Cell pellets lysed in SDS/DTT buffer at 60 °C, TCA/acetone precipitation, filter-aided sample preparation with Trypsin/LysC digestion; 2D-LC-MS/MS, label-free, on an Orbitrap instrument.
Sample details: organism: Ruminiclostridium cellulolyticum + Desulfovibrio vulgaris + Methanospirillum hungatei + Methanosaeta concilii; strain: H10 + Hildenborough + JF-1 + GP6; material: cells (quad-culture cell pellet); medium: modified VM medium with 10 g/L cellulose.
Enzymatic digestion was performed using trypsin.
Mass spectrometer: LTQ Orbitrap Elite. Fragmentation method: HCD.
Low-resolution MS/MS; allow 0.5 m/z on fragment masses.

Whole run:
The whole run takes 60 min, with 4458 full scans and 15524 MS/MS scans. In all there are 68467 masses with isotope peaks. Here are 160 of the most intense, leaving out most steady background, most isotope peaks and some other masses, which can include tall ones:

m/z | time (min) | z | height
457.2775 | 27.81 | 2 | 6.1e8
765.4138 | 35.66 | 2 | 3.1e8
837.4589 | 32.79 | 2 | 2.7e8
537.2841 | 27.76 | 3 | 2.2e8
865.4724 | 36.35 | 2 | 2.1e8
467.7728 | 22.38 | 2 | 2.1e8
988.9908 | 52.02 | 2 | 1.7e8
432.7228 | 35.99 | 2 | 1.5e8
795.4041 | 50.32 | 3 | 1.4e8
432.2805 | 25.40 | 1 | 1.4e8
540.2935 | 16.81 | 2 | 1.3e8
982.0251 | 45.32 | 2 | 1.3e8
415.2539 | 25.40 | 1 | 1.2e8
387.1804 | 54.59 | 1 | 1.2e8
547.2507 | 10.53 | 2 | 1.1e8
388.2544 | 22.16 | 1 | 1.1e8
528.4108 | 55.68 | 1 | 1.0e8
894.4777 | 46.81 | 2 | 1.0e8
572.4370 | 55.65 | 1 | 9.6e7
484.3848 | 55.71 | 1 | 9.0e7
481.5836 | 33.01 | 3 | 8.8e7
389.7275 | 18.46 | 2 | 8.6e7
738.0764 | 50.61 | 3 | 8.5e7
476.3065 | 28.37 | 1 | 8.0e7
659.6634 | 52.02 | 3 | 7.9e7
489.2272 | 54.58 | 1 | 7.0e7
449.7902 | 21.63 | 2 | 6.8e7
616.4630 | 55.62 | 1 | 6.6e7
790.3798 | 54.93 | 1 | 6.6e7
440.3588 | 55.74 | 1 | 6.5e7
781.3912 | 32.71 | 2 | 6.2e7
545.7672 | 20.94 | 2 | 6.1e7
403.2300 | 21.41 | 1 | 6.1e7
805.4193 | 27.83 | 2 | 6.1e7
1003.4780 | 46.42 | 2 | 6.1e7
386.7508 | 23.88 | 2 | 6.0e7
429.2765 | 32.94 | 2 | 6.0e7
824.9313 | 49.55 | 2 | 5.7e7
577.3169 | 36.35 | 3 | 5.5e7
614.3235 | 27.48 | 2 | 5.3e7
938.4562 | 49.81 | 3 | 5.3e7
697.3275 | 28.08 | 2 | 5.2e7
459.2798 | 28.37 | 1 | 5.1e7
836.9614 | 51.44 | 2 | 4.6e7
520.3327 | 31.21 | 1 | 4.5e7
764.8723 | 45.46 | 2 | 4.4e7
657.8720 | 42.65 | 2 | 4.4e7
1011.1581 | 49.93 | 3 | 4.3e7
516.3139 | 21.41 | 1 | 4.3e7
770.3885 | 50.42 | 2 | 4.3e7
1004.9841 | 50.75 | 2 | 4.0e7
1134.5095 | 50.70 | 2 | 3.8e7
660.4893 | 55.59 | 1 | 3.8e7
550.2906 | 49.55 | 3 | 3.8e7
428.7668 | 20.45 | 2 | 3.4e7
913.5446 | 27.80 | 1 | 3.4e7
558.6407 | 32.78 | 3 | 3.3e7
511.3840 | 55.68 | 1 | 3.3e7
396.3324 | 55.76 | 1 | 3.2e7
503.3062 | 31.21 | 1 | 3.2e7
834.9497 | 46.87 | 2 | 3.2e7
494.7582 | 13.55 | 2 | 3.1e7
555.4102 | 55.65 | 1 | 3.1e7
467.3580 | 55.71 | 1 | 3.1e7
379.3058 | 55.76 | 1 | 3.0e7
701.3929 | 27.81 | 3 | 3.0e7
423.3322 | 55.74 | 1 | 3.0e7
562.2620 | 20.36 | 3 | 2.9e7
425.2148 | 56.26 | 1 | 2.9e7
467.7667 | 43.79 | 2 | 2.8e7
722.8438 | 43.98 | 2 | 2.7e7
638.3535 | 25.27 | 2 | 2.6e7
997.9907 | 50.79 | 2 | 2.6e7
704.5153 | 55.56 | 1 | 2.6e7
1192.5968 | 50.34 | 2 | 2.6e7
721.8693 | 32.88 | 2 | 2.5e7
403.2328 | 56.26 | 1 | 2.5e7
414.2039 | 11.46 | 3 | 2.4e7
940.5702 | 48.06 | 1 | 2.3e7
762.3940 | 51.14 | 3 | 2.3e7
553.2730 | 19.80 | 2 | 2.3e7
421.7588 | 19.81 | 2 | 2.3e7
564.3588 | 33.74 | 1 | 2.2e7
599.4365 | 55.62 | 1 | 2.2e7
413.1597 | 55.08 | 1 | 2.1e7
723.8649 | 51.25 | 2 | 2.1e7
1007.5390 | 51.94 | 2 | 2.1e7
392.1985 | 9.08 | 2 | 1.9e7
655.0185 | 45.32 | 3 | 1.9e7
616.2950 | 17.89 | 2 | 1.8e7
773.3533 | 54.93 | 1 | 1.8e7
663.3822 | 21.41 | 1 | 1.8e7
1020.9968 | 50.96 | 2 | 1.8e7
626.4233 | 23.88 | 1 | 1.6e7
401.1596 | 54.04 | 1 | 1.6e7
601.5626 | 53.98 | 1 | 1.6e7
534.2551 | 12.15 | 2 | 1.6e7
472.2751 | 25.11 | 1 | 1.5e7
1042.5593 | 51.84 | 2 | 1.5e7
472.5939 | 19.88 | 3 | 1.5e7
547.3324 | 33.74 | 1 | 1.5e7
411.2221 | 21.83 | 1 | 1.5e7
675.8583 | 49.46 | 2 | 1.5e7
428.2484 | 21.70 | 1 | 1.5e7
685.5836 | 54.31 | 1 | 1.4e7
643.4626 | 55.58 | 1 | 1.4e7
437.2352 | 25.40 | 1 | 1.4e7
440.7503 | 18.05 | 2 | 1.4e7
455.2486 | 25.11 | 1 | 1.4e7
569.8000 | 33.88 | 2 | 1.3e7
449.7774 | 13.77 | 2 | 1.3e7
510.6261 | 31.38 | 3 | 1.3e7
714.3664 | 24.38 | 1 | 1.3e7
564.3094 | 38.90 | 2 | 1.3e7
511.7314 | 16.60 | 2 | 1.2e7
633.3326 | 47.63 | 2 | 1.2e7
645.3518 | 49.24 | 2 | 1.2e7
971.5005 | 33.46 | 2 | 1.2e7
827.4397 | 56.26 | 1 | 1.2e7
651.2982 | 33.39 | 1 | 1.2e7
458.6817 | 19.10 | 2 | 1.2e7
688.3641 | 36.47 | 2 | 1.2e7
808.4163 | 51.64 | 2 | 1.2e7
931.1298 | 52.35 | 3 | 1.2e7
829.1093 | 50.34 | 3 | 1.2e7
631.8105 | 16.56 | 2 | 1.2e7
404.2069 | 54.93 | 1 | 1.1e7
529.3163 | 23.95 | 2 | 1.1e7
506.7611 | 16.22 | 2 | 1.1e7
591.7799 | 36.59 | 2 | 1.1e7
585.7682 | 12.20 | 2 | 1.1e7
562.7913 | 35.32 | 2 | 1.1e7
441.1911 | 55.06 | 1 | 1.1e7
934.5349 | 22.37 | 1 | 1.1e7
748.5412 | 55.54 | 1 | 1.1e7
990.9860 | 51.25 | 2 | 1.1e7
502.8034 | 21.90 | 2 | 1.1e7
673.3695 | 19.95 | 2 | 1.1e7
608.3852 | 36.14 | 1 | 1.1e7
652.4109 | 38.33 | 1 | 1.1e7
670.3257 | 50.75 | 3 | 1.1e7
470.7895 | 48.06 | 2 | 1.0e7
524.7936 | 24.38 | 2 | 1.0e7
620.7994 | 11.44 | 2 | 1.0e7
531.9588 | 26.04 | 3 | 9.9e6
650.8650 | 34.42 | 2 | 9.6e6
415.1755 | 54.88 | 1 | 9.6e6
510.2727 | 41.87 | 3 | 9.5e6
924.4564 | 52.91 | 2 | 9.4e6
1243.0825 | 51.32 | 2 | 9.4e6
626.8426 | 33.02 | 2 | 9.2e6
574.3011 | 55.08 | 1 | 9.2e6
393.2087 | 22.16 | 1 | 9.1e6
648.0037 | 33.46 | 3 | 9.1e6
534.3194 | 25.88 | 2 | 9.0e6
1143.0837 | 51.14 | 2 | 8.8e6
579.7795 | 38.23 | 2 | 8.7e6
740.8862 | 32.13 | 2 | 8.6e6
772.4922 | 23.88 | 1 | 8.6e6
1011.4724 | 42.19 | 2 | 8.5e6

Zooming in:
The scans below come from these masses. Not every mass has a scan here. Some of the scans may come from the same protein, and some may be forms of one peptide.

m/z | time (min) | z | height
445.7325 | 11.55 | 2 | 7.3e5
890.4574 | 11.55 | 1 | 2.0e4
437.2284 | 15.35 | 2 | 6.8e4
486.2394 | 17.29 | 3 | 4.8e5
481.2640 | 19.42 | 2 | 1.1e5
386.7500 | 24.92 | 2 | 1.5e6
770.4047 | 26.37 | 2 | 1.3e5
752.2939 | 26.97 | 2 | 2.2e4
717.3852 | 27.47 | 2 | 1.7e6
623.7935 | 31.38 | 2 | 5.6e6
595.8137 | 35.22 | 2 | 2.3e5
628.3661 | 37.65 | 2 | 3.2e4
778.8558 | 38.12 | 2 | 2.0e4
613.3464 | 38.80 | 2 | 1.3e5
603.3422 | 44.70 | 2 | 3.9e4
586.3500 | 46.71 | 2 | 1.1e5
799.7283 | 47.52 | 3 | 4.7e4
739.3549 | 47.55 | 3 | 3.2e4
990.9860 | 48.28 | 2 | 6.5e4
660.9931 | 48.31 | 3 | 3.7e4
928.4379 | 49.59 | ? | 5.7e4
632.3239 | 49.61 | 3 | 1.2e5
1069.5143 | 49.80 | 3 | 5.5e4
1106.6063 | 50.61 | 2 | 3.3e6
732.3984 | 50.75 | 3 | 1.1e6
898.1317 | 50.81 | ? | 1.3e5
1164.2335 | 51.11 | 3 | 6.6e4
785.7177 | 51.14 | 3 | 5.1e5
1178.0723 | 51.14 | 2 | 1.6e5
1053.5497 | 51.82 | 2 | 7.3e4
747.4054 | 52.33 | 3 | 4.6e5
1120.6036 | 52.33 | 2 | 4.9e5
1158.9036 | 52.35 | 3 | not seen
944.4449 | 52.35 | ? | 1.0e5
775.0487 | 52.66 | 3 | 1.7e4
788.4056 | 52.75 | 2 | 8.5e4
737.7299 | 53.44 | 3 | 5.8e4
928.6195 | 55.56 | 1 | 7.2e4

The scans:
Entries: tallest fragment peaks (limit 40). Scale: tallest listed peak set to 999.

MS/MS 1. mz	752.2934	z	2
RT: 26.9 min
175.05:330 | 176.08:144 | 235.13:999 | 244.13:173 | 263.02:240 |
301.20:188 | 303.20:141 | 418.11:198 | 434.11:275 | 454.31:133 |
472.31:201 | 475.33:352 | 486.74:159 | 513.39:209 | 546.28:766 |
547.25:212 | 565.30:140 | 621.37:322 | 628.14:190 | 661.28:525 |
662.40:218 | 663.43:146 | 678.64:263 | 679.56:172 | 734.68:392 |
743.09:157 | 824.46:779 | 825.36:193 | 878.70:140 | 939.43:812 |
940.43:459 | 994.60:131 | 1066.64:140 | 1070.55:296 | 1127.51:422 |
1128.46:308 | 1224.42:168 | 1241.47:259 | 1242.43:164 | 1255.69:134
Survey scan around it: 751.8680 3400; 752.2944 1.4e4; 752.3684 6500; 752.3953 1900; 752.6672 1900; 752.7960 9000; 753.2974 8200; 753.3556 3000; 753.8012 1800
What each peak is:
ion	m/z
a2	235.13
y8	939.43
y7	824.46
y5	546.28
y6	661.28
y8 isotope	940.43
y10	1127.51
y4	475.33
y1	175.05
y11^2+	621.37
y10 isotope	1128.46
y9	1070.55
b4	434.11
y11	1241.47
b2	263.02
y6 isotope	662.40
y3	418.11
y11-NH3	1224.42
y11 isotope	1242.43
precursor-H2O^2+	743.09
b5	565.30
Leading candidate: DFNGMDYDAGQDR
Certainty: 0.99
Alternatives: -

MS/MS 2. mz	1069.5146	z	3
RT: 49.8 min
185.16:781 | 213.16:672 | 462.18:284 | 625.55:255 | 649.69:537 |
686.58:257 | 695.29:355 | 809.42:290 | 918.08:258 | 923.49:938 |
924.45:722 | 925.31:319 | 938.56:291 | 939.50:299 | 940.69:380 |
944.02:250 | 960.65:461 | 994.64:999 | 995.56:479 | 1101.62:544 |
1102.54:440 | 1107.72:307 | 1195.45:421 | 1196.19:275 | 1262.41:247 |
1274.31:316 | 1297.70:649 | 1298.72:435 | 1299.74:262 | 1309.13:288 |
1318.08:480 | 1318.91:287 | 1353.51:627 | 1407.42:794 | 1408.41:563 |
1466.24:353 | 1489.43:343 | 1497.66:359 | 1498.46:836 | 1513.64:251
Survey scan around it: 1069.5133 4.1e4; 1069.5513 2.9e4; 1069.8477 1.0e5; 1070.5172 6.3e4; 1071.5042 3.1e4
What each peak is:
ion	m/z
y9	994.64
y8	923.49
a2	185.16
b2	213.16
y24^2+	1353.51
y23^2+	1318.08
y9 isotope	995.56
y20^2+	1195.45
y27^2+	1497.66
y22^2+	1274.31
y10	1107.72
y7-NH3	809.42
y8^2+	462.18
y13	1513.64
Leading candidate: IVSDSASSATSM(ox)QLWLDQYLAPNDAELHK
Certainty: 0.90
Alternatives: -

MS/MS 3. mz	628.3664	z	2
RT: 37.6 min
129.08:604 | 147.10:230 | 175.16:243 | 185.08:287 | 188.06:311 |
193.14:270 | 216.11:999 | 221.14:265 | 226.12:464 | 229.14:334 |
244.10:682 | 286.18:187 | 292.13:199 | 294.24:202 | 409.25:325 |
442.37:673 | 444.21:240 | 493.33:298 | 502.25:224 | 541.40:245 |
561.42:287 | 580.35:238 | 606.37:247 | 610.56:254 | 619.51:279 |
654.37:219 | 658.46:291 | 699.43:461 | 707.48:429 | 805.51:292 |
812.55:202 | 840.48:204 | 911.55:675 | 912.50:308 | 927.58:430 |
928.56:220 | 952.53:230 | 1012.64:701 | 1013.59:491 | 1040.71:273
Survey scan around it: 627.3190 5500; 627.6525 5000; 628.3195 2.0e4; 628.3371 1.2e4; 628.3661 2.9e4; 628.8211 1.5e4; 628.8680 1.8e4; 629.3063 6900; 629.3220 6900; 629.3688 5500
What each peak is:
ion	m/z
b2	216.11
b9	911.55
y4	442.37
y1-H2O	129.08
y7	699.43
y9	927.58
a2	188.06
b9 isotope	912.50
precursor-H2O^2+	619.51
y10	1040.71
y5	541.40
b4	444.21
y1	147.10
y9 isotope	928.56
y8	812.55
Leading candidate: NTLDLSAVPVVK
Certainty: 0.98
Alternatives: -

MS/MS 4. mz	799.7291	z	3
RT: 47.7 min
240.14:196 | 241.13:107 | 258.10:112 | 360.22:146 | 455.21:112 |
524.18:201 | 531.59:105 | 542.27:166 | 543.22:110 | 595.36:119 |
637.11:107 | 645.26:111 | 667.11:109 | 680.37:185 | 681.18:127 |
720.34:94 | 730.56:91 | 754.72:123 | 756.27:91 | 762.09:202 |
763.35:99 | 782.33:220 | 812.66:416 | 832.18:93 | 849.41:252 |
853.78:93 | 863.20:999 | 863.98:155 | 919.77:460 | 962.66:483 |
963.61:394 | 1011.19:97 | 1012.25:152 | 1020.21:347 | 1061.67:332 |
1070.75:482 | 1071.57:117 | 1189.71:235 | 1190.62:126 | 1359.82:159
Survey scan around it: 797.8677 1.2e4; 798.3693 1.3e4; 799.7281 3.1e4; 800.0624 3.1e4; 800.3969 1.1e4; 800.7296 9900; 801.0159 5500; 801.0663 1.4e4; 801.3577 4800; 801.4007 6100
What each peak is:
ion	m/z
y15^2+	863.20
y8	962.66
y19^2+	1070.75
y16^2+	919.77
y14^2+	812.66
y18^2+	1020.21
y9	1061.67
y7	849.41
y10	1189.71
y13^2+	762.09
b2-H2O	240.14
y12^2+	680.37
b5-H2O or y14^3+	542.27
y12	1359.82
y3	360.22
y10 isotope	1190.62
y10^2+	595.36
b4-H2O	455.21
b2	258.10
y9^2+	531.59
Leading candidate: EQTNSLTTYGIQVIMENDKGR
Certainty: 0.99
Alternatives: -

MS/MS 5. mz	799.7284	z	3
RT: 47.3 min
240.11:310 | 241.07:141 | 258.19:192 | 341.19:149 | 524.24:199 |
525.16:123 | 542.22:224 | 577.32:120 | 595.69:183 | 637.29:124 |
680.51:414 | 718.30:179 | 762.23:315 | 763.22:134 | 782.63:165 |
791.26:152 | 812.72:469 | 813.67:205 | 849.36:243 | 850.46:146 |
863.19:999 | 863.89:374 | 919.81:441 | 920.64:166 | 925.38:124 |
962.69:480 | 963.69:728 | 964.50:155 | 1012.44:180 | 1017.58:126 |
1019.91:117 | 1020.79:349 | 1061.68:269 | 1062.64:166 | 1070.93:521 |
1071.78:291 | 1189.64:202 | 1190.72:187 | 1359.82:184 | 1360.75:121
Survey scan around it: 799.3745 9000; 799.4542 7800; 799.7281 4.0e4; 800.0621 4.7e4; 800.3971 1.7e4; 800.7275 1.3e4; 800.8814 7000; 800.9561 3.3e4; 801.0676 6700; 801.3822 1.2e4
Same precursor as scan 4 and at about the same time. Recurring here: scan 4's y10^2+, y12, y12^2+, y13^2+, y14^2+, y15^2+, y16^2+ and y19^2+.
What each peak is:
ion	m/z
y15^2+	863.19
y19^2+	1070.93
y8	962.69
y14^2+	812.72
y16^2+	919.81
y12^2+	680.51
y13^2+	762.23
b2-H2O	240.11
y9	1061.68
y7	849.36
b5-H2O or y14^3+	542.22
y10	1189.64
b2	258.19
y10 isotope	1190.72
y12	1359.82
y10^2+	595.69
y6 or b13^2+	718.30
y9 isotope	1062.64
b3-H2O	341.19
y7 isotope	850.46
y12 isotope	1360.75
b18^2+ or y18^2+	1019.91
Leading candidate: EQTNSLTTYGIQVIMENDKGR
Certainty: 0.99
Alternatives: -

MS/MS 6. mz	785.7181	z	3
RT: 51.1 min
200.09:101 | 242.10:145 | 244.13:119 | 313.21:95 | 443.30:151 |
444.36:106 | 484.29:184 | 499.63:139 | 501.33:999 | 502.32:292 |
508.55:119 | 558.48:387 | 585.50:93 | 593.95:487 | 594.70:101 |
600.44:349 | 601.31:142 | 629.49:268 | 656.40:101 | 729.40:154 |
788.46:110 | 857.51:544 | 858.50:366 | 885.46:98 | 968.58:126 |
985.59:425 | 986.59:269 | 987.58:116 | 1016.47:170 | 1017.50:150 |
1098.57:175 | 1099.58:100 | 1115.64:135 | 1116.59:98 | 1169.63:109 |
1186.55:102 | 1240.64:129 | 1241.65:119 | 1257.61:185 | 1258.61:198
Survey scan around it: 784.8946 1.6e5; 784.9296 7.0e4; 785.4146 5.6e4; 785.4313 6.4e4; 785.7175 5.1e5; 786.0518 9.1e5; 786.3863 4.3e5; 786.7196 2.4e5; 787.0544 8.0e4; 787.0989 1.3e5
What each peak is:
ion	m/z
y4	501.33
y8	857.51
b10^2+	593.95
y9	985.59
b9^2+	558.48
y8 isotope	858.50
y5	600.44
y4 isotope	502.32
y9 isotope	986.59
b11^2+	629.49
b11	1257.61
y4-NH3	484.29
y10	1098.57
b8	1016.47
y6	729.40
b7^2+	443.30
y5 isotope	601.31
b9	1115.64
y12	1240.64
b2	244.13
y12 isotope	1241.65
y11	1169.63
b10	1186.55
b5	656.40
y10 isotope	1099.58
b7	885.46
b9 isotope	1116.59
a3	313.21
y11^2+	585.50
Leading candidate: QDPEWQTMVAALQAGQ(deam)VPTQR
Certainty: 0.75
Alternatives: QDPEWQTMVAALQAGQVPTQ(deam)R 0.20
The fragments leave the site open.

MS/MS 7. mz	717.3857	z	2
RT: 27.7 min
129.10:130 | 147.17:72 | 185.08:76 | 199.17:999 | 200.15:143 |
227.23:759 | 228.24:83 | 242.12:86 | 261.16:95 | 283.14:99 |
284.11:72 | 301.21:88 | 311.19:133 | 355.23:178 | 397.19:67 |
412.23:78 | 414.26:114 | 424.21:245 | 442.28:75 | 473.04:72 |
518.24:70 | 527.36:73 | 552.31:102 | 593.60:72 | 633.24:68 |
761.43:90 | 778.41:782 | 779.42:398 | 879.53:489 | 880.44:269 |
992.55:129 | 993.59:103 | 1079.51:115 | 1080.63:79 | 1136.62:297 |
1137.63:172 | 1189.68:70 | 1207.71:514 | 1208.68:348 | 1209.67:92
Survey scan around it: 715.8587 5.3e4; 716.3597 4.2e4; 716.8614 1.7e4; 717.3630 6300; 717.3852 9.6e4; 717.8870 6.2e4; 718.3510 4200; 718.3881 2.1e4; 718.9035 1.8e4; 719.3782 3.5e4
What each peak is:
ion	m/z
a2	199.17
y6	778.41
b2	227.23
y11	1207.71
y7	879.53
y6 isotope	779.42
y11 isotope	1208.68
y10	1136.62
y7 isotope	880.44
y3	424.21
b4	355.23
y10 isotope	1137.63
y1-H2O	129.10
y8	992.55
y9	1079.51
a5	414.26
y4	552.31
y2	261.16
y6-NH3	761.43
y9 isotope	1080.63
b5	442.28
a6	527.36
y1	147.17
y11-H2O	1189.68
Leading candidate: LLAGSITPEQYNK
Certainty: 0.99
Alternatives: -

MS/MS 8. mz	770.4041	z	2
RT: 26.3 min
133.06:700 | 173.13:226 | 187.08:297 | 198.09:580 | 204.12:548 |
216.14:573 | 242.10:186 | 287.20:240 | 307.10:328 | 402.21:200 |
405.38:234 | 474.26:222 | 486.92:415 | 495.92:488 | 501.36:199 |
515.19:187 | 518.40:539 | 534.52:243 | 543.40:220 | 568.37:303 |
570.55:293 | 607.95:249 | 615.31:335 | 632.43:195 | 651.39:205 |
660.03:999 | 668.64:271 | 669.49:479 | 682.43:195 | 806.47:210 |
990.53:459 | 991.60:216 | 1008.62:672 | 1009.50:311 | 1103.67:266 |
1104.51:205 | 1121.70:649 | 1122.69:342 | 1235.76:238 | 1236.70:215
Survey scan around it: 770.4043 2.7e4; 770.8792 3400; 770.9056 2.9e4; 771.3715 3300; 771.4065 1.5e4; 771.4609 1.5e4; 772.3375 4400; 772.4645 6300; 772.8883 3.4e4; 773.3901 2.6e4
What each peak is:
ion	m/z
y1	133.06
b9	1008.62
b10	1121.70
y2	204.12
b4	518.40
b9-H2O	990.53
b10 isotope	1122.69
b9 isotope	1009.50
y2-NH3	187.08
b10-H2O	1103.67
y3-H2O	287.20
b11	1235.76
b3	405.38
b11 isotope	1236.70
b7	806.47
b10-H2O isotope	1104.51
y4-NH3	402.21
b4-NH3	501.36
b5	632.43
Leading candidate: KYLLNSSTTINTAN
Certainty: 0.99
Alternatives: -

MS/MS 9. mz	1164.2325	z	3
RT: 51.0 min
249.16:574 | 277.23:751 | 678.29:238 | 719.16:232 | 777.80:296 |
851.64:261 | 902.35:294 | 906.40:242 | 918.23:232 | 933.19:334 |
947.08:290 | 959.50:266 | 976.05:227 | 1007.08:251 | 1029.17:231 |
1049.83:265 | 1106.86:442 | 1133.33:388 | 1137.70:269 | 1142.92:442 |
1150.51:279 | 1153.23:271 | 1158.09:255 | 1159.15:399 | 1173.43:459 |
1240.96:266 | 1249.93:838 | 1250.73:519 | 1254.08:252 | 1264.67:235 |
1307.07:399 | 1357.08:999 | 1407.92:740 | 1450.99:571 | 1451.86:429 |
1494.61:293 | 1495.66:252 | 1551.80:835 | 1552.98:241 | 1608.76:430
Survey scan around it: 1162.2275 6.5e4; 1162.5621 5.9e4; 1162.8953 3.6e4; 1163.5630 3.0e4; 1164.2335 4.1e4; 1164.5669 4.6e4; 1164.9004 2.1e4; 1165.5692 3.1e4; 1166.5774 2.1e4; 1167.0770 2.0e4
What each peak is: -
Leading candidate: no peptide assigned

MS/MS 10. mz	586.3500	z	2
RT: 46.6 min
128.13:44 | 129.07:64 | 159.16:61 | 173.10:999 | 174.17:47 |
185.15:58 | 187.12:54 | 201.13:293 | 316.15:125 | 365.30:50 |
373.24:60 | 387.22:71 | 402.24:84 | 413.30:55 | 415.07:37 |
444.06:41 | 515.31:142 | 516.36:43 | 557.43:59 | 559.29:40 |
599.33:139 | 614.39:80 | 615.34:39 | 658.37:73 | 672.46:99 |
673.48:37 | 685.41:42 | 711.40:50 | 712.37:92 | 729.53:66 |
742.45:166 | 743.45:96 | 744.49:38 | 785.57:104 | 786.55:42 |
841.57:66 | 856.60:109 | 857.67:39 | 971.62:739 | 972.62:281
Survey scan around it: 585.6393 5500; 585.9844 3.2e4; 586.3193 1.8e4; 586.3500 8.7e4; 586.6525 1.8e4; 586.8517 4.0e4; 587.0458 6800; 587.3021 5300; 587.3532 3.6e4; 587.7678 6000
What each peak is:
ion	m/z
a2	173.10
y9	971.62
b2	201.13
y9 isotope	972.62
b3	316.15
y8	856.60
y7	785.57
y6	672.46
b4	387.22
y1-H2O	129.07
y3	373.24
y5	557.43
b7-NH3	711.40
y7 isotope	786.55
y8 isotope	857.67
b6	615.34
y6 isotope	673.48
Leading candidate: TVDAIDLAILK
Certainty: 0.99
Alternatives: -

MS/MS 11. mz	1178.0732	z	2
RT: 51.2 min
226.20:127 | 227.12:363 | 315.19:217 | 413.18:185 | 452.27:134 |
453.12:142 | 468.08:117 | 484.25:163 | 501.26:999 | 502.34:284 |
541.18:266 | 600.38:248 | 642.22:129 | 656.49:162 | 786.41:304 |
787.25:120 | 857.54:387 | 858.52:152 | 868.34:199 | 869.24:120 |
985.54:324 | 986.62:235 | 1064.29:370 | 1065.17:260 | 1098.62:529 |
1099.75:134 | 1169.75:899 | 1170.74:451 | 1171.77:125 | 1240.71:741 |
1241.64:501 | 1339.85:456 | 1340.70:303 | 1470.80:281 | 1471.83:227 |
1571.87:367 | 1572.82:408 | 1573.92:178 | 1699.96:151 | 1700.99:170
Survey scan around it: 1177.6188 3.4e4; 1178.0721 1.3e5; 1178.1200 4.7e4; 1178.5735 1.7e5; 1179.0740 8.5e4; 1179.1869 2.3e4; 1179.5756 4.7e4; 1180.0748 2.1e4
What each peak is:
ion	m/z
y4	501.26
y12	1240.71
y10	1098.62
y12 isotope	1241.64
y13	1339.85
y15 isotope	1572.82
y8	857.54
y15	1571.87
b2-NH3	227.12
y9	985.54
y7	786.41
y13 isotope	1340.70
y4 isotope	502.34
y14	1470.80
y5	600.38
y9 isotope	986.62
y14 isotope	1471.83
b7-NH3	868.34
y16 isotope	1700.99
y4-NH3	484.25
b5	656.49
y8 isotope	858.52
y16	1699.96
b4-NH3	453.12
b4-H2O	452.27
y10 isotope	1099.75
b2-H2O	226.20
b7-NH3 isotope	869.24
y7 isotope	787.25
Leading candidate: QDPEWQTMVAALQAGQ(deam)VPTQR
Certainty: 0.95
Alternatives: -

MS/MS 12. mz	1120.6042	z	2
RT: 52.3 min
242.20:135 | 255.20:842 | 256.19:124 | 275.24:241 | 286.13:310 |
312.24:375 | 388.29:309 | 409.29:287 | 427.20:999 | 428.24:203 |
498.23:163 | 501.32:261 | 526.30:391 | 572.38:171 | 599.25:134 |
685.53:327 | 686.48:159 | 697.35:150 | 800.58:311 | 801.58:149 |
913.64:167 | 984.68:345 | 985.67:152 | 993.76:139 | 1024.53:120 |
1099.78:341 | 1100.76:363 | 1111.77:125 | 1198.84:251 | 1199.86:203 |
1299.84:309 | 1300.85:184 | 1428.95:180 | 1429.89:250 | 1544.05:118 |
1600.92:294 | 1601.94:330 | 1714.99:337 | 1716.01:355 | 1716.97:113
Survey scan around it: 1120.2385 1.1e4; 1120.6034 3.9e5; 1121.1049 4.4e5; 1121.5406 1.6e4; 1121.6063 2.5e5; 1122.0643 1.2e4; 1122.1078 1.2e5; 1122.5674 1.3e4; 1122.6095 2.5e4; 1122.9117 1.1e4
What each peak is:
ion	m/z
b4	427.20
b2	255.20
b5	526.30
b3	312.24
y16 isotope	1716.01
y9	984.68
y10	1099.78
y16	1714.99
y15 isotope	1601.94
y6	685.53
y7	800.58
y3	388.29
y12	1299.84
y15	1600.92
b4-H2O	409.29
y4	501.32
y11	1198.84
y2	275.24
y11 isotope	1199.86
b4 isotope	428.24
y12 isotope	1300.85
y13	1428.95
y5	572.38
y8	913.64
a5	498.23
y6 isotope	686.48
y9 isotope	985.67
b7	697.35
y7 isotope	801.58
y19^2+	993.76
precursor-H2O^2+	1111.77
b10-H2O	1024.53
y14	1544.05
Leading candidate: (fo)-LLGDVNGDETVDAIDLAILKK
Certainty: 0.90
Alternatives: -

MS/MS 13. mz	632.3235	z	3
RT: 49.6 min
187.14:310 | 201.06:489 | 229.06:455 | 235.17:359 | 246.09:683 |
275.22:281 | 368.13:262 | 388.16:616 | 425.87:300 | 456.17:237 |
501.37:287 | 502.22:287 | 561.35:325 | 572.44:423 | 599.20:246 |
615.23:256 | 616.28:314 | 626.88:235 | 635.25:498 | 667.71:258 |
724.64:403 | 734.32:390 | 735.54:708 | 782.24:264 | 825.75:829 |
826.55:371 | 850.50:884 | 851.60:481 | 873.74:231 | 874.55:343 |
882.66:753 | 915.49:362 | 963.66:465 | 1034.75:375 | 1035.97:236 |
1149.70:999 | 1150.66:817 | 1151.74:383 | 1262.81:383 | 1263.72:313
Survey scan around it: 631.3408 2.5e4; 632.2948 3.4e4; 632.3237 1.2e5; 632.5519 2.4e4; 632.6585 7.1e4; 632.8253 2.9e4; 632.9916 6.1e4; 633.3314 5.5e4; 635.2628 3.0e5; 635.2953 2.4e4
What each peak is:
ion	m/z
y10	1149.70
y7	850.50
y15^2+	825.75
y10 isotope	1150.66
y16^2+	882.66
y6	735.54
b2	246.09
y7 isotope	851.60
y8	963.66
b2-NH3	229.06
y5	572.44
y13^2+	724.64
y11	1262.81
y9	1034.75
b6-NH3	616.28
y11 isotope	1263.72
y7^2+	425.87
y4	501.37
y2	275.22
y14^2+	782.24
y6^2+	368.13
y12^2+	667.71
b6-H2O	615.23
y16-H2O^2+	873.74
Leading candidate: MNSDNAIDAIDYALLKK
Certainty: 0.99
Alternatives: -

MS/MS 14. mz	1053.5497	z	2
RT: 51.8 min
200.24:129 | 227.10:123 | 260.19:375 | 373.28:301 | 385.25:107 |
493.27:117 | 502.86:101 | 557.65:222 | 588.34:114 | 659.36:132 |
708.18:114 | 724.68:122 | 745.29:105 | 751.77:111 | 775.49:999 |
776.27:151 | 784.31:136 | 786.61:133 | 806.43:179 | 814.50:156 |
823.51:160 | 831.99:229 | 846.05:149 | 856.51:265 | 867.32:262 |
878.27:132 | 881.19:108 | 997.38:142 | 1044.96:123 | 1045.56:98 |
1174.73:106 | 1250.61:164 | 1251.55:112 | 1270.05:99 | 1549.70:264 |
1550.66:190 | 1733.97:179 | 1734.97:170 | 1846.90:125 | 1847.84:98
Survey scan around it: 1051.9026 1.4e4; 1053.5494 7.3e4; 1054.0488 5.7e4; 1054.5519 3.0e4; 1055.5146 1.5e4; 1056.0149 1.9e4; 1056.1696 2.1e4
What each peak is:
ion	m/z
y2	260.19
y3	373.28
y8	856.51
b15	1549.70
b15 isotope	1550.66
b8	806.43
b12	1250.61
b18	1846.90
b2	227.10
b12 isotope	1251.55
b18 isotope	1847.84
Leading candidate: LLGDVNGDETVDAIDLAILK, carrying a sodium ion in place of a proton (+21.982 Da) at an undetermined site
Certainty: 0.40
Alternatives: -

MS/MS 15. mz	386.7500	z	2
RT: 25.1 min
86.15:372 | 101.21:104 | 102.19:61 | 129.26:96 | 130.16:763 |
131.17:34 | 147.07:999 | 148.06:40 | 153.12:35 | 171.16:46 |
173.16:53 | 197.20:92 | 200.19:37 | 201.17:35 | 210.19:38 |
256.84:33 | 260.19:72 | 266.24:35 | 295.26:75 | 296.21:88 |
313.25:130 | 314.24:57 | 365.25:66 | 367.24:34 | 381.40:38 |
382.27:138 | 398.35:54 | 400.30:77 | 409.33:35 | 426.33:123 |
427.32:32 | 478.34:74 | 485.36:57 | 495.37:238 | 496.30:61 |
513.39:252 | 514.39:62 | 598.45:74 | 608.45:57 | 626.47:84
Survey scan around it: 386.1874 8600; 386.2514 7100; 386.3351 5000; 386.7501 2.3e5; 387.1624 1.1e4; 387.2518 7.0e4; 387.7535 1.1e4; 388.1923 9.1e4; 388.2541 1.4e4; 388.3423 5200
What each peak is:
ion	m/z
y1	147.07
y1-NH3	130.16
imm(L/I)	86.15
b5	513.39
b5-H2O	495.37
b3	313.25
b4	426.33
a1	101.21
b3-NH3	296.21
b6	626.47
b3-H2O	295.26
a6	598.45
y2	260.19
b5 isotope	514.39
b6-H2O	608.45
a5	485.36
a4	398.35
b2	200.19
b4-NH3	409.33
b4 isotope	427.32
Leading candidate: KALLSIQ
Certainty: 0.98
Alternatives: -

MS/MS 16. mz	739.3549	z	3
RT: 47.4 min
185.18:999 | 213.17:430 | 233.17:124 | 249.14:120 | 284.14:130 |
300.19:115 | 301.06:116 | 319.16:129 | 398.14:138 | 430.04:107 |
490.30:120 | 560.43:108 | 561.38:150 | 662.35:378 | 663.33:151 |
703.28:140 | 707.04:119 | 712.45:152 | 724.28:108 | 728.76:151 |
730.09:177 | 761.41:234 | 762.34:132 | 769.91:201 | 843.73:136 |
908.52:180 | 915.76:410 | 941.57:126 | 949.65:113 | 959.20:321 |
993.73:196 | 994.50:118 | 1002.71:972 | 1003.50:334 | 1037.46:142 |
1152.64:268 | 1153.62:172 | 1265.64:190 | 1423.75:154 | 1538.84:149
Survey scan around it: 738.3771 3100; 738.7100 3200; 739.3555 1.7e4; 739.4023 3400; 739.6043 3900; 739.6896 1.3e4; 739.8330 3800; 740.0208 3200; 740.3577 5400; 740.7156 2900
What each peak is:
ion	m/z
a2	185.18
y18^2+	1002.71
b2	213.17
y16^2+	915.76
y5	662.35
y17^2+	959.20
y9	1152.64
y6	761.41
y13^2+	769.91
y10	1265.64
y7	908.52
y9 isotope	1153.62
y12	1423.75
y12^2+	712.45
y5 isotope	663.33
b14^2+	728.76
y4	561.38
y13	1538.84
y8	1037.46
y3	398.14
y14^2+	843.73
y6 isotope	762.34
y2	284.14
b3	300.19
Leading candidate: LVSSGSFDGTIDEFVTYNHK
Certainty: 0.99
Alternatives: -

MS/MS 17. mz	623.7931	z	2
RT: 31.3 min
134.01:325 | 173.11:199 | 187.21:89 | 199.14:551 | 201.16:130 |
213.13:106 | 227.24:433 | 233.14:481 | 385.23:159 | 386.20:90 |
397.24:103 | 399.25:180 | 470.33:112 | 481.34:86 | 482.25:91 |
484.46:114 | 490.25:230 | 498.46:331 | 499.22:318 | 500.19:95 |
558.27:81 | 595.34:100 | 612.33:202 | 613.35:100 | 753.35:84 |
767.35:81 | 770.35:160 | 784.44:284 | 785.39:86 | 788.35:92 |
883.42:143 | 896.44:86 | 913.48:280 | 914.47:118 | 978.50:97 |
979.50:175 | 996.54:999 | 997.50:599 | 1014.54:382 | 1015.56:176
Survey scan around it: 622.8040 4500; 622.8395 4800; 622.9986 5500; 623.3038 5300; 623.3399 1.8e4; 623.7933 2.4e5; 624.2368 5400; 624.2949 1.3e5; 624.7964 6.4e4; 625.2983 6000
What each peak is:
ion	m/z
b10-H2O	996.54
b10-H2O isotope	997.50
a2	199.14
y2	233.14
b2	227.24
b10	1014.54
b5	498.46
y1	134.01
b8	784.44
b9	913.48
b6	612.33
b4	399.25
b10 isotope	1015.56
b9 isotope	914.47
a5	470.33
b6-NH3	595.34
b6 isotope	613.35
b5-NH3	481.34
b9-NH3	896.44
b8 isotope	785.39
b8-NH3	767.35
Leading candidate: LLGDVNGDETVD
Certainty: 0.99
Alternatives: -

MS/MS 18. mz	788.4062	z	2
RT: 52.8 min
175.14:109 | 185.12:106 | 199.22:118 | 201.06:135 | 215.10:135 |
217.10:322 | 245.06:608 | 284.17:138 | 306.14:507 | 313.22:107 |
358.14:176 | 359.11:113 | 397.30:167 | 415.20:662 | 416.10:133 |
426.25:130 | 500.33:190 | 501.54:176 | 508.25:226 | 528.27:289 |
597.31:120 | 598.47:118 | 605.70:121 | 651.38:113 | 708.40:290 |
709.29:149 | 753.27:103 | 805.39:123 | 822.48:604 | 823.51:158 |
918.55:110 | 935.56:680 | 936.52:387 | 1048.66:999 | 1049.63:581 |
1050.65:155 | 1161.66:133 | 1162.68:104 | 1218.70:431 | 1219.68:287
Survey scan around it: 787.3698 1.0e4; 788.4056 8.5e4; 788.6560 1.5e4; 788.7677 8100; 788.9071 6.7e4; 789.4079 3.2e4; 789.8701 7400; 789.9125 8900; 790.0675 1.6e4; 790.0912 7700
What each peak is:
ion	m/z
y9	1048.66
y8	935.56
b4	415.20
b2	245.06
y7	822.48
y9 isotope	1049.63
y2	306.14
y11	1218.70
y8 isotope	936.52
a2	217.10
y6	708.40
b5	528.27
y11 isotope	1219.68
y4	508.25
a5	500.33
b3	358.14
b4-H2O	397.30
y7 isotope	823.51
y6 isotope	709.29
b4 isotope	416.10
y10	1161.66
y7-NH3	805.39
y8-NH3	918.55
y1	175.14
y10 isotope	1162.68
Leading candidate: DEIGIIINSISDMR
Certainty: 0.99
Alternatives: -

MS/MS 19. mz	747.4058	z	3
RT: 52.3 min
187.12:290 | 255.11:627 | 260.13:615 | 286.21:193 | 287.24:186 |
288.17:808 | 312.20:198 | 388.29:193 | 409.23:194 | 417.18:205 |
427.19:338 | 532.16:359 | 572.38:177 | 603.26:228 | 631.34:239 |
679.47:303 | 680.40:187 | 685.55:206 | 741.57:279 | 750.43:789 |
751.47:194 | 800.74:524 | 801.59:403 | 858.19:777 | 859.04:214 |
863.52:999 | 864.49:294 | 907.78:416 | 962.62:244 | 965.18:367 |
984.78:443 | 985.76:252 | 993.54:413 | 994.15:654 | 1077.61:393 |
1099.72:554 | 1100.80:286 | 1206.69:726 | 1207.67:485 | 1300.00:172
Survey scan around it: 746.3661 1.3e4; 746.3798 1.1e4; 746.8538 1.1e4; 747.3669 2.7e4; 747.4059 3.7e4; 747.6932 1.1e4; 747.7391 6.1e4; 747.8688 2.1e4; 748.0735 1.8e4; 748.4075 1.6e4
Same neutral mass as scan 12, in a different charge state and at about the same time. Shared peaks include scan 12's y3, y5, y6, y7, y9, y10, y12 and y19^2+.
What each peak is:
ion	m/z
y16^2+	858.19
b2	255.11
y10	1099.72
y7	800.74
y9	984.78
y17^2+	907.78
y19^2+	993.54
y18^2+	965.18
b4	427.19
b7-H2O	679.47
y10 isotope	1100.80
precursor-H2O^3+	741.57
y9 isotope	985.76
y6	685.55
b3	312.20
b4-H2O	409.23
y3	388.29
y5	572.38
y12	1300.00
Leading candidate: (fo)-LLGDVNGDETVDAIDLAILKK
Certainty: 0.70
Alternatives: -

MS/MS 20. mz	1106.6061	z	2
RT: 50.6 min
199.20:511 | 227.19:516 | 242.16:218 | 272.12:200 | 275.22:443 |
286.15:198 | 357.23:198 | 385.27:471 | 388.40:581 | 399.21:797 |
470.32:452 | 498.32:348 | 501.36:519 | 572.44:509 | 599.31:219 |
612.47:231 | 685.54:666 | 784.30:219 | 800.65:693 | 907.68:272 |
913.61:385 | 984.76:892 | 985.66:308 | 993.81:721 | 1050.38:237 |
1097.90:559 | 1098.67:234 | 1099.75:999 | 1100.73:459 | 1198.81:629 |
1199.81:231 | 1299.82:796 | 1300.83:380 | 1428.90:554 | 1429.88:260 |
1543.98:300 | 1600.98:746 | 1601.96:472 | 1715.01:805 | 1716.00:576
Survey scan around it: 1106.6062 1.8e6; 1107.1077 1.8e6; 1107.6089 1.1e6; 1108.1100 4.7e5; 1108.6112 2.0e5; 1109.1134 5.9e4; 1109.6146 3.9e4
Against scan 12, this peptide measures about 28.00 Da lighter. Recurring here: that scan's y10, y11, y12, y13, y14, y15, y16 and y19^2+. Moved by the same mass: scan 12's b2 to 227.19, b4 to 399.21, b5 to 498.32.
What each peak is:
ion	m/z
y10	1099.75
y9	984.76
y16	1715.01
b4	399.21
y12	1299.82
y15	1600.98
y19^2+	993.81
y7	800.65
y6	685.54
y11	1198.81
y3	388.40
y16 isotope	1716.00
precursor-H2O^2+	1097.90
y13	1428.90
y4	501.36
b2	227.19
a2	199.20
y5	572.44
y15 isotope	1601.96
y10 isotope	1100.73
a5	470.32
y2	275.22
y8	913.61
y12 isotope	1300.83
b5	498.32
y9 isotope	985.66
y14	1543.98
y17^2+	907.68
y13 isotope	1429.88
y20^2+	1050.38
y11 isotope	1199.81
b6	612.47
b8	784.30
Leading candidate: LLGDVNGDETVDAIDLAILKK
Certainty: 0.99
Alternatives: -

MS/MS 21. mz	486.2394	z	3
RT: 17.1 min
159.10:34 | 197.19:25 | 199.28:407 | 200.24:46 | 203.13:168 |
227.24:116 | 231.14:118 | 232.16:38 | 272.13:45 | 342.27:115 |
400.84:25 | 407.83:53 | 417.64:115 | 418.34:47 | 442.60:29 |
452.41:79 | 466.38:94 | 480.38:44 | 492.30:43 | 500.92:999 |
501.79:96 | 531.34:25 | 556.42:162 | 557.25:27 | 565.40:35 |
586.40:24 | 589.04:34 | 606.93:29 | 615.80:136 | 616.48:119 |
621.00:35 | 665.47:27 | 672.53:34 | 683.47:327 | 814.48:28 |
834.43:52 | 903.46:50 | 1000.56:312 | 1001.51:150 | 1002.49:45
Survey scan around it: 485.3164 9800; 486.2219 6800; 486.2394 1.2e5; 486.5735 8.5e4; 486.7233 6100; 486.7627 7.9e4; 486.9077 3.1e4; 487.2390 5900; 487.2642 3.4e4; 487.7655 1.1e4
What each peak is: -
Leading candidate: unidentified

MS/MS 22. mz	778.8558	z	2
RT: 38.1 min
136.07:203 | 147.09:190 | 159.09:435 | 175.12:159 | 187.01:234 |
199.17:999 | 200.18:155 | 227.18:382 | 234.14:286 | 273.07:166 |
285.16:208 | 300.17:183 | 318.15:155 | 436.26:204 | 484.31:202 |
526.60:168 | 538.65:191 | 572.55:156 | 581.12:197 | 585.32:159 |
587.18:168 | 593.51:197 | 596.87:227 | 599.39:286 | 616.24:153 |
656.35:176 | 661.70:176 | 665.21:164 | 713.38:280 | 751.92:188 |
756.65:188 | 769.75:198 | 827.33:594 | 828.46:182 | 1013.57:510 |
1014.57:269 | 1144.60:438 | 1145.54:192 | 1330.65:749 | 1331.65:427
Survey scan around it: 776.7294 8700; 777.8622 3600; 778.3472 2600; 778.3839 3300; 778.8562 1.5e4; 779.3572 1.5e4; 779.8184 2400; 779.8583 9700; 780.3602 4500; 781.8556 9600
What each peak is:
ion	m/z
a2	199.17
y11	1330.65
y7	827.33
y8	1013.57
y9	1144.60
imm(W)	159.09
y11 isotope	1331.65
b2	227.18
y2	234.14
y5	599.39
y6	713.38
y8 isotope	1014.57
y4	436.26
imm(Y)	136.07
precursor-H2O^2+	769.75
y9 isotope	1145.54
y1	147.09
y7 isotope	828.46
Leading candidate: LLDAMWNNYSDSK
Certainty: 0.99
Alternatives: -

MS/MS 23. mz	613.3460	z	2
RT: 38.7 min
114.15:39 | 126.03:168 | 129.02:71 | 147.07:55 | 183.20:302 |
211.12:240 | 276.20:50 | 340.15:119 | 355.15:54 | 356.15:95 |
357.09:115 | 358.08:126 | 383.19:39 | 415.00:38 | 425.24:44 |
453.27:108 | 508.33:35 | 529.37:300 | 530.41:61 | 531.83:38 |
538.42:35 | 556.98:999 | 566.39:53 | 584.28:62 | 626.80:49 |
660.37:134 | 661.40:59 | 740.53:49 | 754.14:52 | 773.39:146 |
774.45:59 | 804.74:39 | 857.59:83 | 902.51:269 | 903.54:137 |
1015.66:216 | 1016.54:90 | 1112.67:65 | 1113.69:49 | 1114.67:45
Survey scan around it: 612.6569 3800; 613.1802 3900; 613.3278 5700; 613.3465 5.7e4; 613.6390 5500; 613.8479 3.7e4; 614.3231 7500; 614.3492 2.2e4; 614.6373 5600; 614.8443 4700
What each peak is:
ion	m/z
y10^2+	556.98
a2	183.20
y5	529.37
y8	902.51
b2	211.12
y9	1015.66
y7	773.39
y8 isotope	903.54
y6	660.37
b4	453.27
y9 isotope	1016.54
y10	1112.67
y5 isotope	530.41
y6 isotope	661.40
y7 isotope	774.45
y1	147.07
b5	566.39
y2	276.20
y10 isotope	1113.69
a4	425.24
a5	538.42
y9^2+	508.33
Leading candidate: IPLEIMPGVEK
Certainty: 0.99
Alternatives: -

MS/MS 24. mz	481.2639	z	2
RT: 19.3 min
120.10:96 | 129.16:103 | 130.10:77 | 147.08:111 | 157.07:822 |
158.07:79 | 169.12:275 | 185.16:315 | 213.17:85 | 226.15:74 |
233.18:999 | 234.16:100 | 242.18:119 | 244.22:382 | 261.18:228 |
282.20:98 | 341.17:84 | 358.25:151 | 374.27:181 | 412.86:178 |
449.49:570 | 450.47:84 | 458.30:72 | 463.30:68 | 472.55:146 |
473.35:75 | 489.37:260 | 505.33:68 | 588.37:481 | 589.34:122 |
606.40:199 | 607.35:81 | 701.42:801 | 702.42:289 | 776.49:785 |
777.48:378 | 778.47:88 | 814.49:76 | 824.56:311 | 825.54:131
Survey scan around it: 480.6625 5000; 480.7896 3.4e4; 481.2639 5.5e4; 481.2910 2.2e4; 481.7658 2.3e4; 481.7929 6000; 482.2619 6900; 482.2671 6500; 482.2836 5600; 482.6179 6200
What each peak is:
ion	m/z
a2	233.18
y6	701.42
y5	588.37
y2	244.22
y6 isotope	702.42
y4	489.37
b2	261.18
b3	374.27
y3	358.25
precursor-H2O^2+	472.55
y5 isotope	589.34
y1	147.08
y1-H2O	129.16
a1	120.10
y3-NH3	341.17
y7	814.49
b4	473.35
y2-H2O	226.15
Leading candidate: M(ox)IIVMNPK
Certainty: 0.99
Alternatives: -

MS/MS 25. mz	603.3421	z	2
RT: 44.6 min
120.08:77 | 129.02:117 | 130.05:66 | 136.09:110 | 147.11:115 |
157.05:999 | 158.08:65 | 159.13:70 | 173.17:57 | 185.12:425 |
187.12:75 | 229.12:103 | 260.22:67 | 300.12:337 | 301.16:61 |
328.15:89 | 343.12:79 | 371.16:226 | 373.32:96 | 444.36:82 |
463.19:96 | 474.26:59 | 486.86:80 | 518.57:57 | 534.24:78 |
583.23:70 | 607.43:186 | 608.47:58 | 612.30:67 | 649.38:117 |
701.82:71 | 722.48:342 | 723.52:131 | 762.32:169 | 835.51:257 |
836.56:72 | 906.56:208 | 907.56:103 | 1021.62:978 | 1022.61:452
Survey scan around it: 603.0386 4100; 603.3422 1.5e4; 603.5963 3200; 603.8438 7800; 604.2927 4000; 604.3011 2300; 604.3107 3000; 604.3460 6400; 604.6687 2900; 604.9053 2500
What each peak is:
ion	m/z
a2	157.05
y9	1021.62
y9 isotope	1022.61
b2	185.12
y6	722.48
b3	300.12
y7	835.51
b4	371.16
y8	906.56
y5	607.43
b7	762.32
y6 isotope	723.52
y1	147.11
imm(Y)	136.09
y8 isotope	907.56
y3	373.32
y4	444.36
a4	343.12
y7 isotope	836.56
y2	260.22
y5 isotope	608.47
Leading candidate: AIDAIDYALLK
Certainty: 0.99
Alternatives: -

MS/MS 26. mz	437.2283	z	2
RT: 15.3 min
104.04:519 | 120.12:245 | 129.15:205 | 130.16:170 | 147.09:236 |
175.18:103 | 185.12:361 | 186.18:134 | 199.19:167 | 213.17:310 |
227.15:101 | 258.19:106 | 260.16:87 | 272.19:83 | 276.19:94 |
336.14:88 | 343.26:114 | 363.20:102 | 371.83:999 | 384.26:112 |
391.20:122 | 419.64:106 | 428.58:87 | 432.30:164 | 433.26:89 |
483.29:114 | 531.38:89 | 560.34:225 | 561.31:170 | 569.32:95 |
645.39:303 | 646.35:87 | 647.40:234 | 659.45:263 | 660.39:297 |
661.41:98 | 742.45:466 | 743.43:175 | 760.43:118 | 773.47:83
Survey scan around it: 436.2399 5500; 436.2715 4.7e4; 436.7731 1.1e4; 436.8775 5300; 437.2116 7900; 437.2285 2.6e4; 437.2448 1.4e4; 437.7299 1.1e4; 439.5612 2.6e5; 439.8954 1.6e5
What each peak is:
ion	m/z
y7^2+	371.83
y7	742.45
y6	645.39
y1	147.09
y1-H2O	129.15
y7 isotope	743.43
b3	343.26
y5	531.38
precursor-H2O^2+	428.58
y6 isotope	646.35
y2	260.16
Leading candidate: MPNGDVIK
Certainty: 0.98
Alternatives: -

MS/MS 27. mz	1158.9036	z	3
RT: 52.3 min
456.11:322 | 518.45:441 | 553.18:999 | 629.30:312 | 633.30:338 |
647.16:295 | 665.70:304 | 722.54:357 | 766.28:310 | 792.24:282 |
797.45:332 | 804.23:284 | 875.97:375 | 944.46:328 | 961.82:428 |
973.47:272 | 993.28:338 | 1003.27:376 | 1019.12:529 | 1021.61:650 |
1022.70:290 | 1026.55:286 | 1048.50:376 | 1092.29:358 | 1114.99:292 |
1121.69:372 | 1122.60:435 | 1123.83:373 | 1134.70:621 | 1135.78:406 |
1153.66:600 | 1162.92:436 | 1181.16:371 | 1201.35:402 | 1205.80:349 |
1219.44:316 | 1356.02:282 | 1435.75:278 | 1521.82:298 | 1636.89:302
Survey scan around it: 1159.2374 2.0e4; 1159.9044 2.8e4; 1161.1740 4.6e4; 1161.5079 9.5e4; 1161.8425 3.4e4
What each peak is:
ion	m/z
y9	1021.61
y10	1134.70
b4	518.45
b10	1121.69
y6	722.54
y11	1205.80
y15	1636.89
b14	1521.82
y9 isotope	1022.70
y13	1435.75
Leading candidate: KYLLNSSTTINTANADMNSDN(deam)AIDAIDYALLK
Certainty: 0.30
Alternatives: KYLLN(deam)SSTTINTANADMNSDNAIDAIDYALLK 0.25; KYLLNSSTTINTANADMN(deam)SDNAIDAIDYALLK 0.10; KYLLNSSTTIN(deam)TANADMNSDNAIDAIDYALLK 0.10
The fragments leave the site open.

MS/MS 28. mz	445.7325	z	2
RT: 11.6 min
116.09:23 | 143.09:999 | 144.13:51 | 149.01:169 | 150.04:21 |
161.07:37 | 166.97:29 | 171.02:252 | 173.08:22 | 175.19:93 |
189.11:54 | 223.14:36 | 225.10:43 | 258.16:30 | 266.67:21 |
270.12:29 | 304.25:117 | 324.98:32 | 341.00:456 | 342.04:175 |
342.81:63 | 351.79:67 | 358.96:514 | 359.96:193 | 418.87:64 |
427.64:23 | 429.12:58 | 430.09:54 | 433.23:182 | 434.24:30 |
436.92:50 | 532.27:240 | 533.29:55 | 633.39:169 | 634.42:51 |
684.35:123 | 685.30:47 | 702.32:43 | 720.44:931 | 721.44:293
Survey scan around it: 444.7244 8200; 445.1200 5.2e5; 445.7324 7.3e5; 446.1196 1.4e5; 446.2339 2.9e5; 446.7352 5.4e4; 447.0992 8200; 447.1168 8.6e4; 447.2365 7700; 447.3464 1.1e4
What each peak is:
ion	m/z
a2	143.09
y6	720.44
y6 isotope	721.44
b2	171.02
y4	532.27
y3	433.23
y5	633.39
y2	304.25
y1	175.19
y4 isotope	533.29
y5 isotope	634.42
precursor-H2O^2+	436.92
y6-H2O	702.32
y3 isotope	434.24
b3	258.16
y4^2+	266.67
Leading candidate: GISTVEQ(deam)R
Certainty: 0.99
Alternatives: -

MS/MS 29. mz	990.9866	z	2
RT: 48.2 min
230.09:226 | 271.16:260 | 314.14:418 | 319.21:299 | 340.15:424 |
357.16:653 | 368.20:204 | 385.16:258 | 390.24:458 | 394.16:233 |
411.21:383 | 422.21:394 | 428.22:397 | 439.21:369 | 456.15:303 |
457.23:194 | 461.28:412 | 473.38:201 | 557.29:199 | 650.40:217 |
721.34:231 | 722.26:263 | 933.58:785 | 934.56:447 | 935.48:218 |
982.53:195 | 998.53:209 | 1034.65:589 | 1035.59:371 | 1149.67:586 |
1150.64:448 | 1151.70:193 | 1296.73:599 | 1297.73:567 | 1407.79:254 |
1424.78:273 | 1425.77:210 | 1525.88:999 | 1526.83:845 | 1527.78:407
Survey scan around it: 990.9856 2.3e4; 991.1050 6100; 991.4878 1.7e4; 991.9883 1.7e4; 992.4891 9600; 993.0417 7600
What each peak is:
ion	m/z
y14	1525.88
y14 isotope	1526.83
y9	933.58
b4	357.16
y12	1296.73
y10	1034.65
y11	1149.67
y12 isotope	1297.73
y4	390.24
y11 isotope	1150.64
y9 isotope	934.56
b4-NH3	340.15
y5	461.28
a5	428.22
y10 isotope	1035.59
b5-NH3	439.21
b5	456.15
y3	319.21
y13	1424.78
b13 or y13-NH3	1407.79
y7	721.34
y2-H2O	230.09
y13 isotope	1425.77
b6	557.29
Leading candidate: ANNGVTQFDTPDFLAAATK
Certainty: 0.99
Alternatives: -

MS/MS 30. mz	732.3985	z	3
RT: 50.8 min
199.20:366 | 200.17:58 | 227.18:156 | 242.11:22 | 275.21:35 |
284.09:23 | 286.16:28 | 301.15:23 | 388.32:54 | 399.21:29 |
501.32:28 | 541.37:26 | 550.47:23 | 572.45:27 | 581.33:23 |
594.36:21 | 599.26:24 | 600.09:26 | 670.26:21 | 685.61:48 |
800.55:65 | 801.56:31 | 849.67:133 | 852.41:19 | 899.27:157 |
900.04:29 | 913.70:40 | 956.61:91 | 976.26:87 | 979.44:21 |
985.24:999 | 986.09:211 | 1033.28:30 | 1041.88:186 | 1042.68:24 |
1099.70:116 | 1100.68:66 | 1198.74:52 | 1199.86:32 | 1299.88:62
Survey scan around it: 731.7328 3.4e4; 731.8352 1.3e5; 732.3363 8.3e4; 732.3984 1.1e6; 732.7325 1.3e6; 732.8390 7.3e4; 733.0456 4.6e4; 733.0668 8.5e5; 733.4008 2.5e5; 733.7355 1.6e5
Compared with scan 20, this peptide measures about 17.02 Da lighter. The peaks in common include scan 20's y4, y5, y6, y7, y8, y10, y11 and y12. Shifted by that mass, divided by the ion's charge: that scan's y17^2+ to 899.27, y19^2+ to 985.24, y20^2+ to 1041.88.
What each peak is:
ion	m/z
y19^2+	985.24
a2	199.20
y20^2+	1041.88
y17^2+	899.27
b2	227.18
y16^2+	849.67
y10	1099.70
y18^2+	956.61
y19-H2O^2+	976.26
y10 isotope	1100.68
y7	800.55
y12	1299.88
y3	388.32
y11	1198.74
y6	685.61
y8	913.70
y2	275.21
y11 isotope	1199.86
y7 isotope	801.56
b4	399.21
y4	501.32
y5	572.45
y10-H2O^2+	541.37
y11^2+	600.09
b3	284.09
y10^2+	550.47
b10-H2O	979.44
Leading candidate: LLGDVN(-nh3)GDETVDAIDLAILKK
Certainty: 0.65
Alternatives: -

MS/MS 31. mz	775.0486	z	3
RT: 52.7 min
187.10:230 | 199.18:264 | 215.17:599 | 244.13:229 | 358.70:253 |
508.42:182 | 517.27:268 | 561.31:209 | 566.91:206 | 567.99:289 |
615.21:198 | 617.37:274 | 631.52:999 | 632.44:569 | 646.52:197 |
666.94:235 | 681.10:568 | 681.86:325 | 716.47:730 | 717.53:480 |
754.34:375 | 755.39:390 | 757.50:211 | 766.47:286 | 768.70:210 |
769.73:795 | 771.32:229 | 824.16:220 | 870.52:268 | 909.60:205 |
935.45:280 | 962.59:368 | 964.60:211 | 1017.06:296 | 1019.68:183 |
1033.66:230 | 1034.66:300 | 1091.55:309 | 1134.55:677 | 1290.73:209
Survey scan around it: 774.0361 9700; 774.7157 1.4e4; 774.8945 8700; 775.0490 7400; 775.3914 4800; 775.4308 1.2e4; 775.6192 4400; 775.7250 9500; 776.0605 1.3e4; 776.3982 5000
What each peak is:
ion	m/z
b10^2+	631.52
y7	716.47
b11^2+	681.10
b12^2+	754.34
y9	962.59
y16^3+	617.37
y7^2+	358.70
y2-NH3	187.10
precursor-H2O^3+	768.70
b9^2+	566.91
Leading candidate: GDYHRFLDQEVFVPAGWTGK via the M+1 peak
Certainty: 0.90
Alternatives: -

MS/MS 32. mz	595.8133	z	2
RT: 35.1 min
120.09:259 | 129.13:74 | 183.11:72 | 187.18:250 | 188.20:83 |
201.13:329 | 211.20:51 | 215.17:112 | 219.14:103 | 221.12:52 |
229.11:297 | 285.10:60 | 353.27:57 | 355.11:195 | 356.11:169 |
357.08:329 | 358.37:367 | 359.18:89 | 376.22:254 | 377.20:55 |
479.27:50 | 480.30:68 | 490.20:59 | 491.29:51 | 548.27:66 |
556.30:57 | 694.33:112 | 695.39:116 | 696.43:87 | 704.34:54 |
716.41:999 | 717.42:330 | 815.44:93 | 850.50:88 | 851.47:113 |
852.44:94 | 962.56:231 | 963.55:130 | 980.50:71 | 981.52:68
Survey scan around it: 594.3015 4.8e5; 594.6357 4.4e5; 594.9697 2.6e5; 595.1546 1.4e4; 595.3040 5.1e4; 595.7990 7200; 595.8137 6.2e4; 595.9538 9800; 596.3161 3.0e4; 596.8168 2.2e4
What each peak is:
ion	m/z
y7	716.41
y7 isotope	717.42
a2	201.13
b2	229.11
imm(F)	120.09
b3	376.22
y2-NH3	187.18
y9	962.56
y9 isotope	963.55
y8	815.44
y1-H2O	129.13
y5	548.27
b3 isotope	377.20
y4	491.29
b2-H2O	211.20
Leading candidate: EVFVPAGWTGK
Certainty: 0.99
Alternatives: -

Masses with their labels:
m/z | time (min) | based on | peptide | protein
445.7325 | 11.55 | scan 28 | GISTVEQ(deam)R | celCCF
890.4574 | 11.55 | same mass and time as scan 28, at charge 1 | GISTVEQ(deam)R | celCCF
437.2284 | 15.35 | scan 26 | MPNGDVIK | celCCF
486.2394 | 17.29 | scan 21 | no label | -
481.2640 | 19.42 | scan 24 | M(ox)IIVMNPK | Phospho-2-dehydro-3-deoxyheptonate aldolase (B8I874)
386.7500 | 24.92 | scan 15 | KALLSIQ | celCCF
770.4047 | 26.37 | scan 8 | KYLLNSSTTINTAN | celCCF
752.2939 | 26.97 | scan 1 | DFNGMDYDAGQDR | Extracellular solute-binding protein family 1 (B8I9C7)
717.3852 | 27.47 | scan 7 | LLAGSITPEQYNK | Extracellular solute-binding protein family 1 (B8I9C7)
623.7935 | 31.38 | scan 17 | LLGDVNGDETVD | celCCF
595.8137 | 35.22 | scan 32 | EVFVPAGWTGK | celCCF
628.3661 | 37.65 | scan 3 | NTLDLSAVPVVK | Phospho-2-dehydro-3-deoxyheptonate aldolase (B8I874)
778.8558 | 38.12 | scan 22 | LLDAMWNNYSDSK | celCCF
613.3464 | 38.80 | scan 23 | IPLEIMPGVEK | Phospho-2-dehydro-3-deoxyheptonate aldolase (B8I874)
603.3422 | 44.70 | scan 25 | AIDAIDYALLK | celCCF
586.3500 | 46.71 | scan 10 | TVDAIDLAILK | celCCF
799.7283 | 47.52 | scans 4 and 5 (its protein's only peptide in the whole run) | EQTNSLTTYGIQVIMENDKGR | Uncharacterized protein (B8I6M9) (rests on one peptide)
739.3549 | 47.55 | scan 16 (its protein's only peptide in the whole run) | LVSSGSFDGTIDEFVTYNHK | tRNA synthetase class I (M) (B8I512) (rests on one peptide)
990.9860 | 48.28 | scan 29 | ANNGVTQFDTPDFLAAATK | Extracellular solute-binding protein family 1 (B8I9C7)
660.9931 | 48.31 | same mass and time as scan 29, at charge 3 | ANNGVTQFDTPDFLAAATK | Extracellular solute-binding protein family 1 (B8I9C7)
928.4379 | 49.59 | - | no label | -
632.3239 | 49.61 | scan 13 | MNSDNAIDAIDYALLKK | celCCF
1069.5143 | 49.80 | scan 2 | IVSDSASSATSM(ox)QLWLDQYLAPNDAELHK | Extracellular solute-binding protein family 1 (B8I9C7)
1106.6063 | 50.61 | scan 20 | LLGDVNGDETVDAIDLAILKK | celCCF
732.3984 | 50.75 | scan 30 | LLGDVN(-nh3)GDETVDAIDLAILKK (uncertain) | celCCF, if the peptide is right
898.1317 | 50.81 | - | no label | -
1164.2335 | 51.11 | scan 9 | no label | -
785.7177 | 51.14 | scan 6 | QDPEWQTMVAALQAGQ(deam)VPTQR (site uncertain) | celCCF
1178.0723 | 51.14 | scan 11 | QDPEWQTMVAALQAGQ(deam)VPTQR | celCCF
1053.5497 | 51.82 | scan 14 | LLGDVNGDETVDAIDLAILK with a sodium ion in place of a proton (+21.982 Da) (unlocalised) (only a guess) | celCCF, if the peptide is right
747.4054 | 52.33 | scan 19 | (fo)-LLGDVNGDETVDAIDLAILKK (uncertain) | celCCF, if the peptide is right
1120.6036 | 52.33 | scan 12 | (fo)-LLGDVNGDETVDAIDLAILKK | celCCF
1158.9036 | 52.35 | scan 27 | KYLLNSSTTINTANADMNSDN(deam)AIDAIDYALLK (only a guess) | celCCF, if the peptide is right
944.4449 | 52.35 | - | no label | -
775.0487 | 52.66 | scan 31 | GDYHRFLDQEVFVPAGWTGK via the M+1 peak | celCCF
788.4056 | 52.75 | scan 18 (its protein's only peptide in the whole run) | DEIGIIINSISDMR | Methyl-accepting chemotaxis sensory transducer (B8I3W0) (rests on one peptide)
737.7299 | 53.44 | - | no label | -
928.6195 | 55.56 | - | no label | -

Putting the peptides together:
- Scans 1, 2, 7 and 29: 4 peptides of Extracellular solute-binding protein family 1 (Ccel_1025, B8I9C7). These scans cover residues 238-256, 269-281, 389-417 and 423-435 of its 444 residues.
- Scans 3, 23 and 24: 3 peptides of Phospho-2-dehydro-3-deoxyheptonate aldolase (Ccel_2880, B8I874). These scans cover residues 1-8, 51-61 and 248-259 of its 341 residues.
- Scans 6, 8, 10, 11, 12, 13, 15, 17, 20, 22, 25, 26, 28, 31 and 32: 13 peptides of Endoglucanase F (celCCF, P37698). These scans cover residues 553-601, 615-635, 664-697 and 700-722 of its 722 residues. Scans 14, 19, 27 and 30 may belong here too.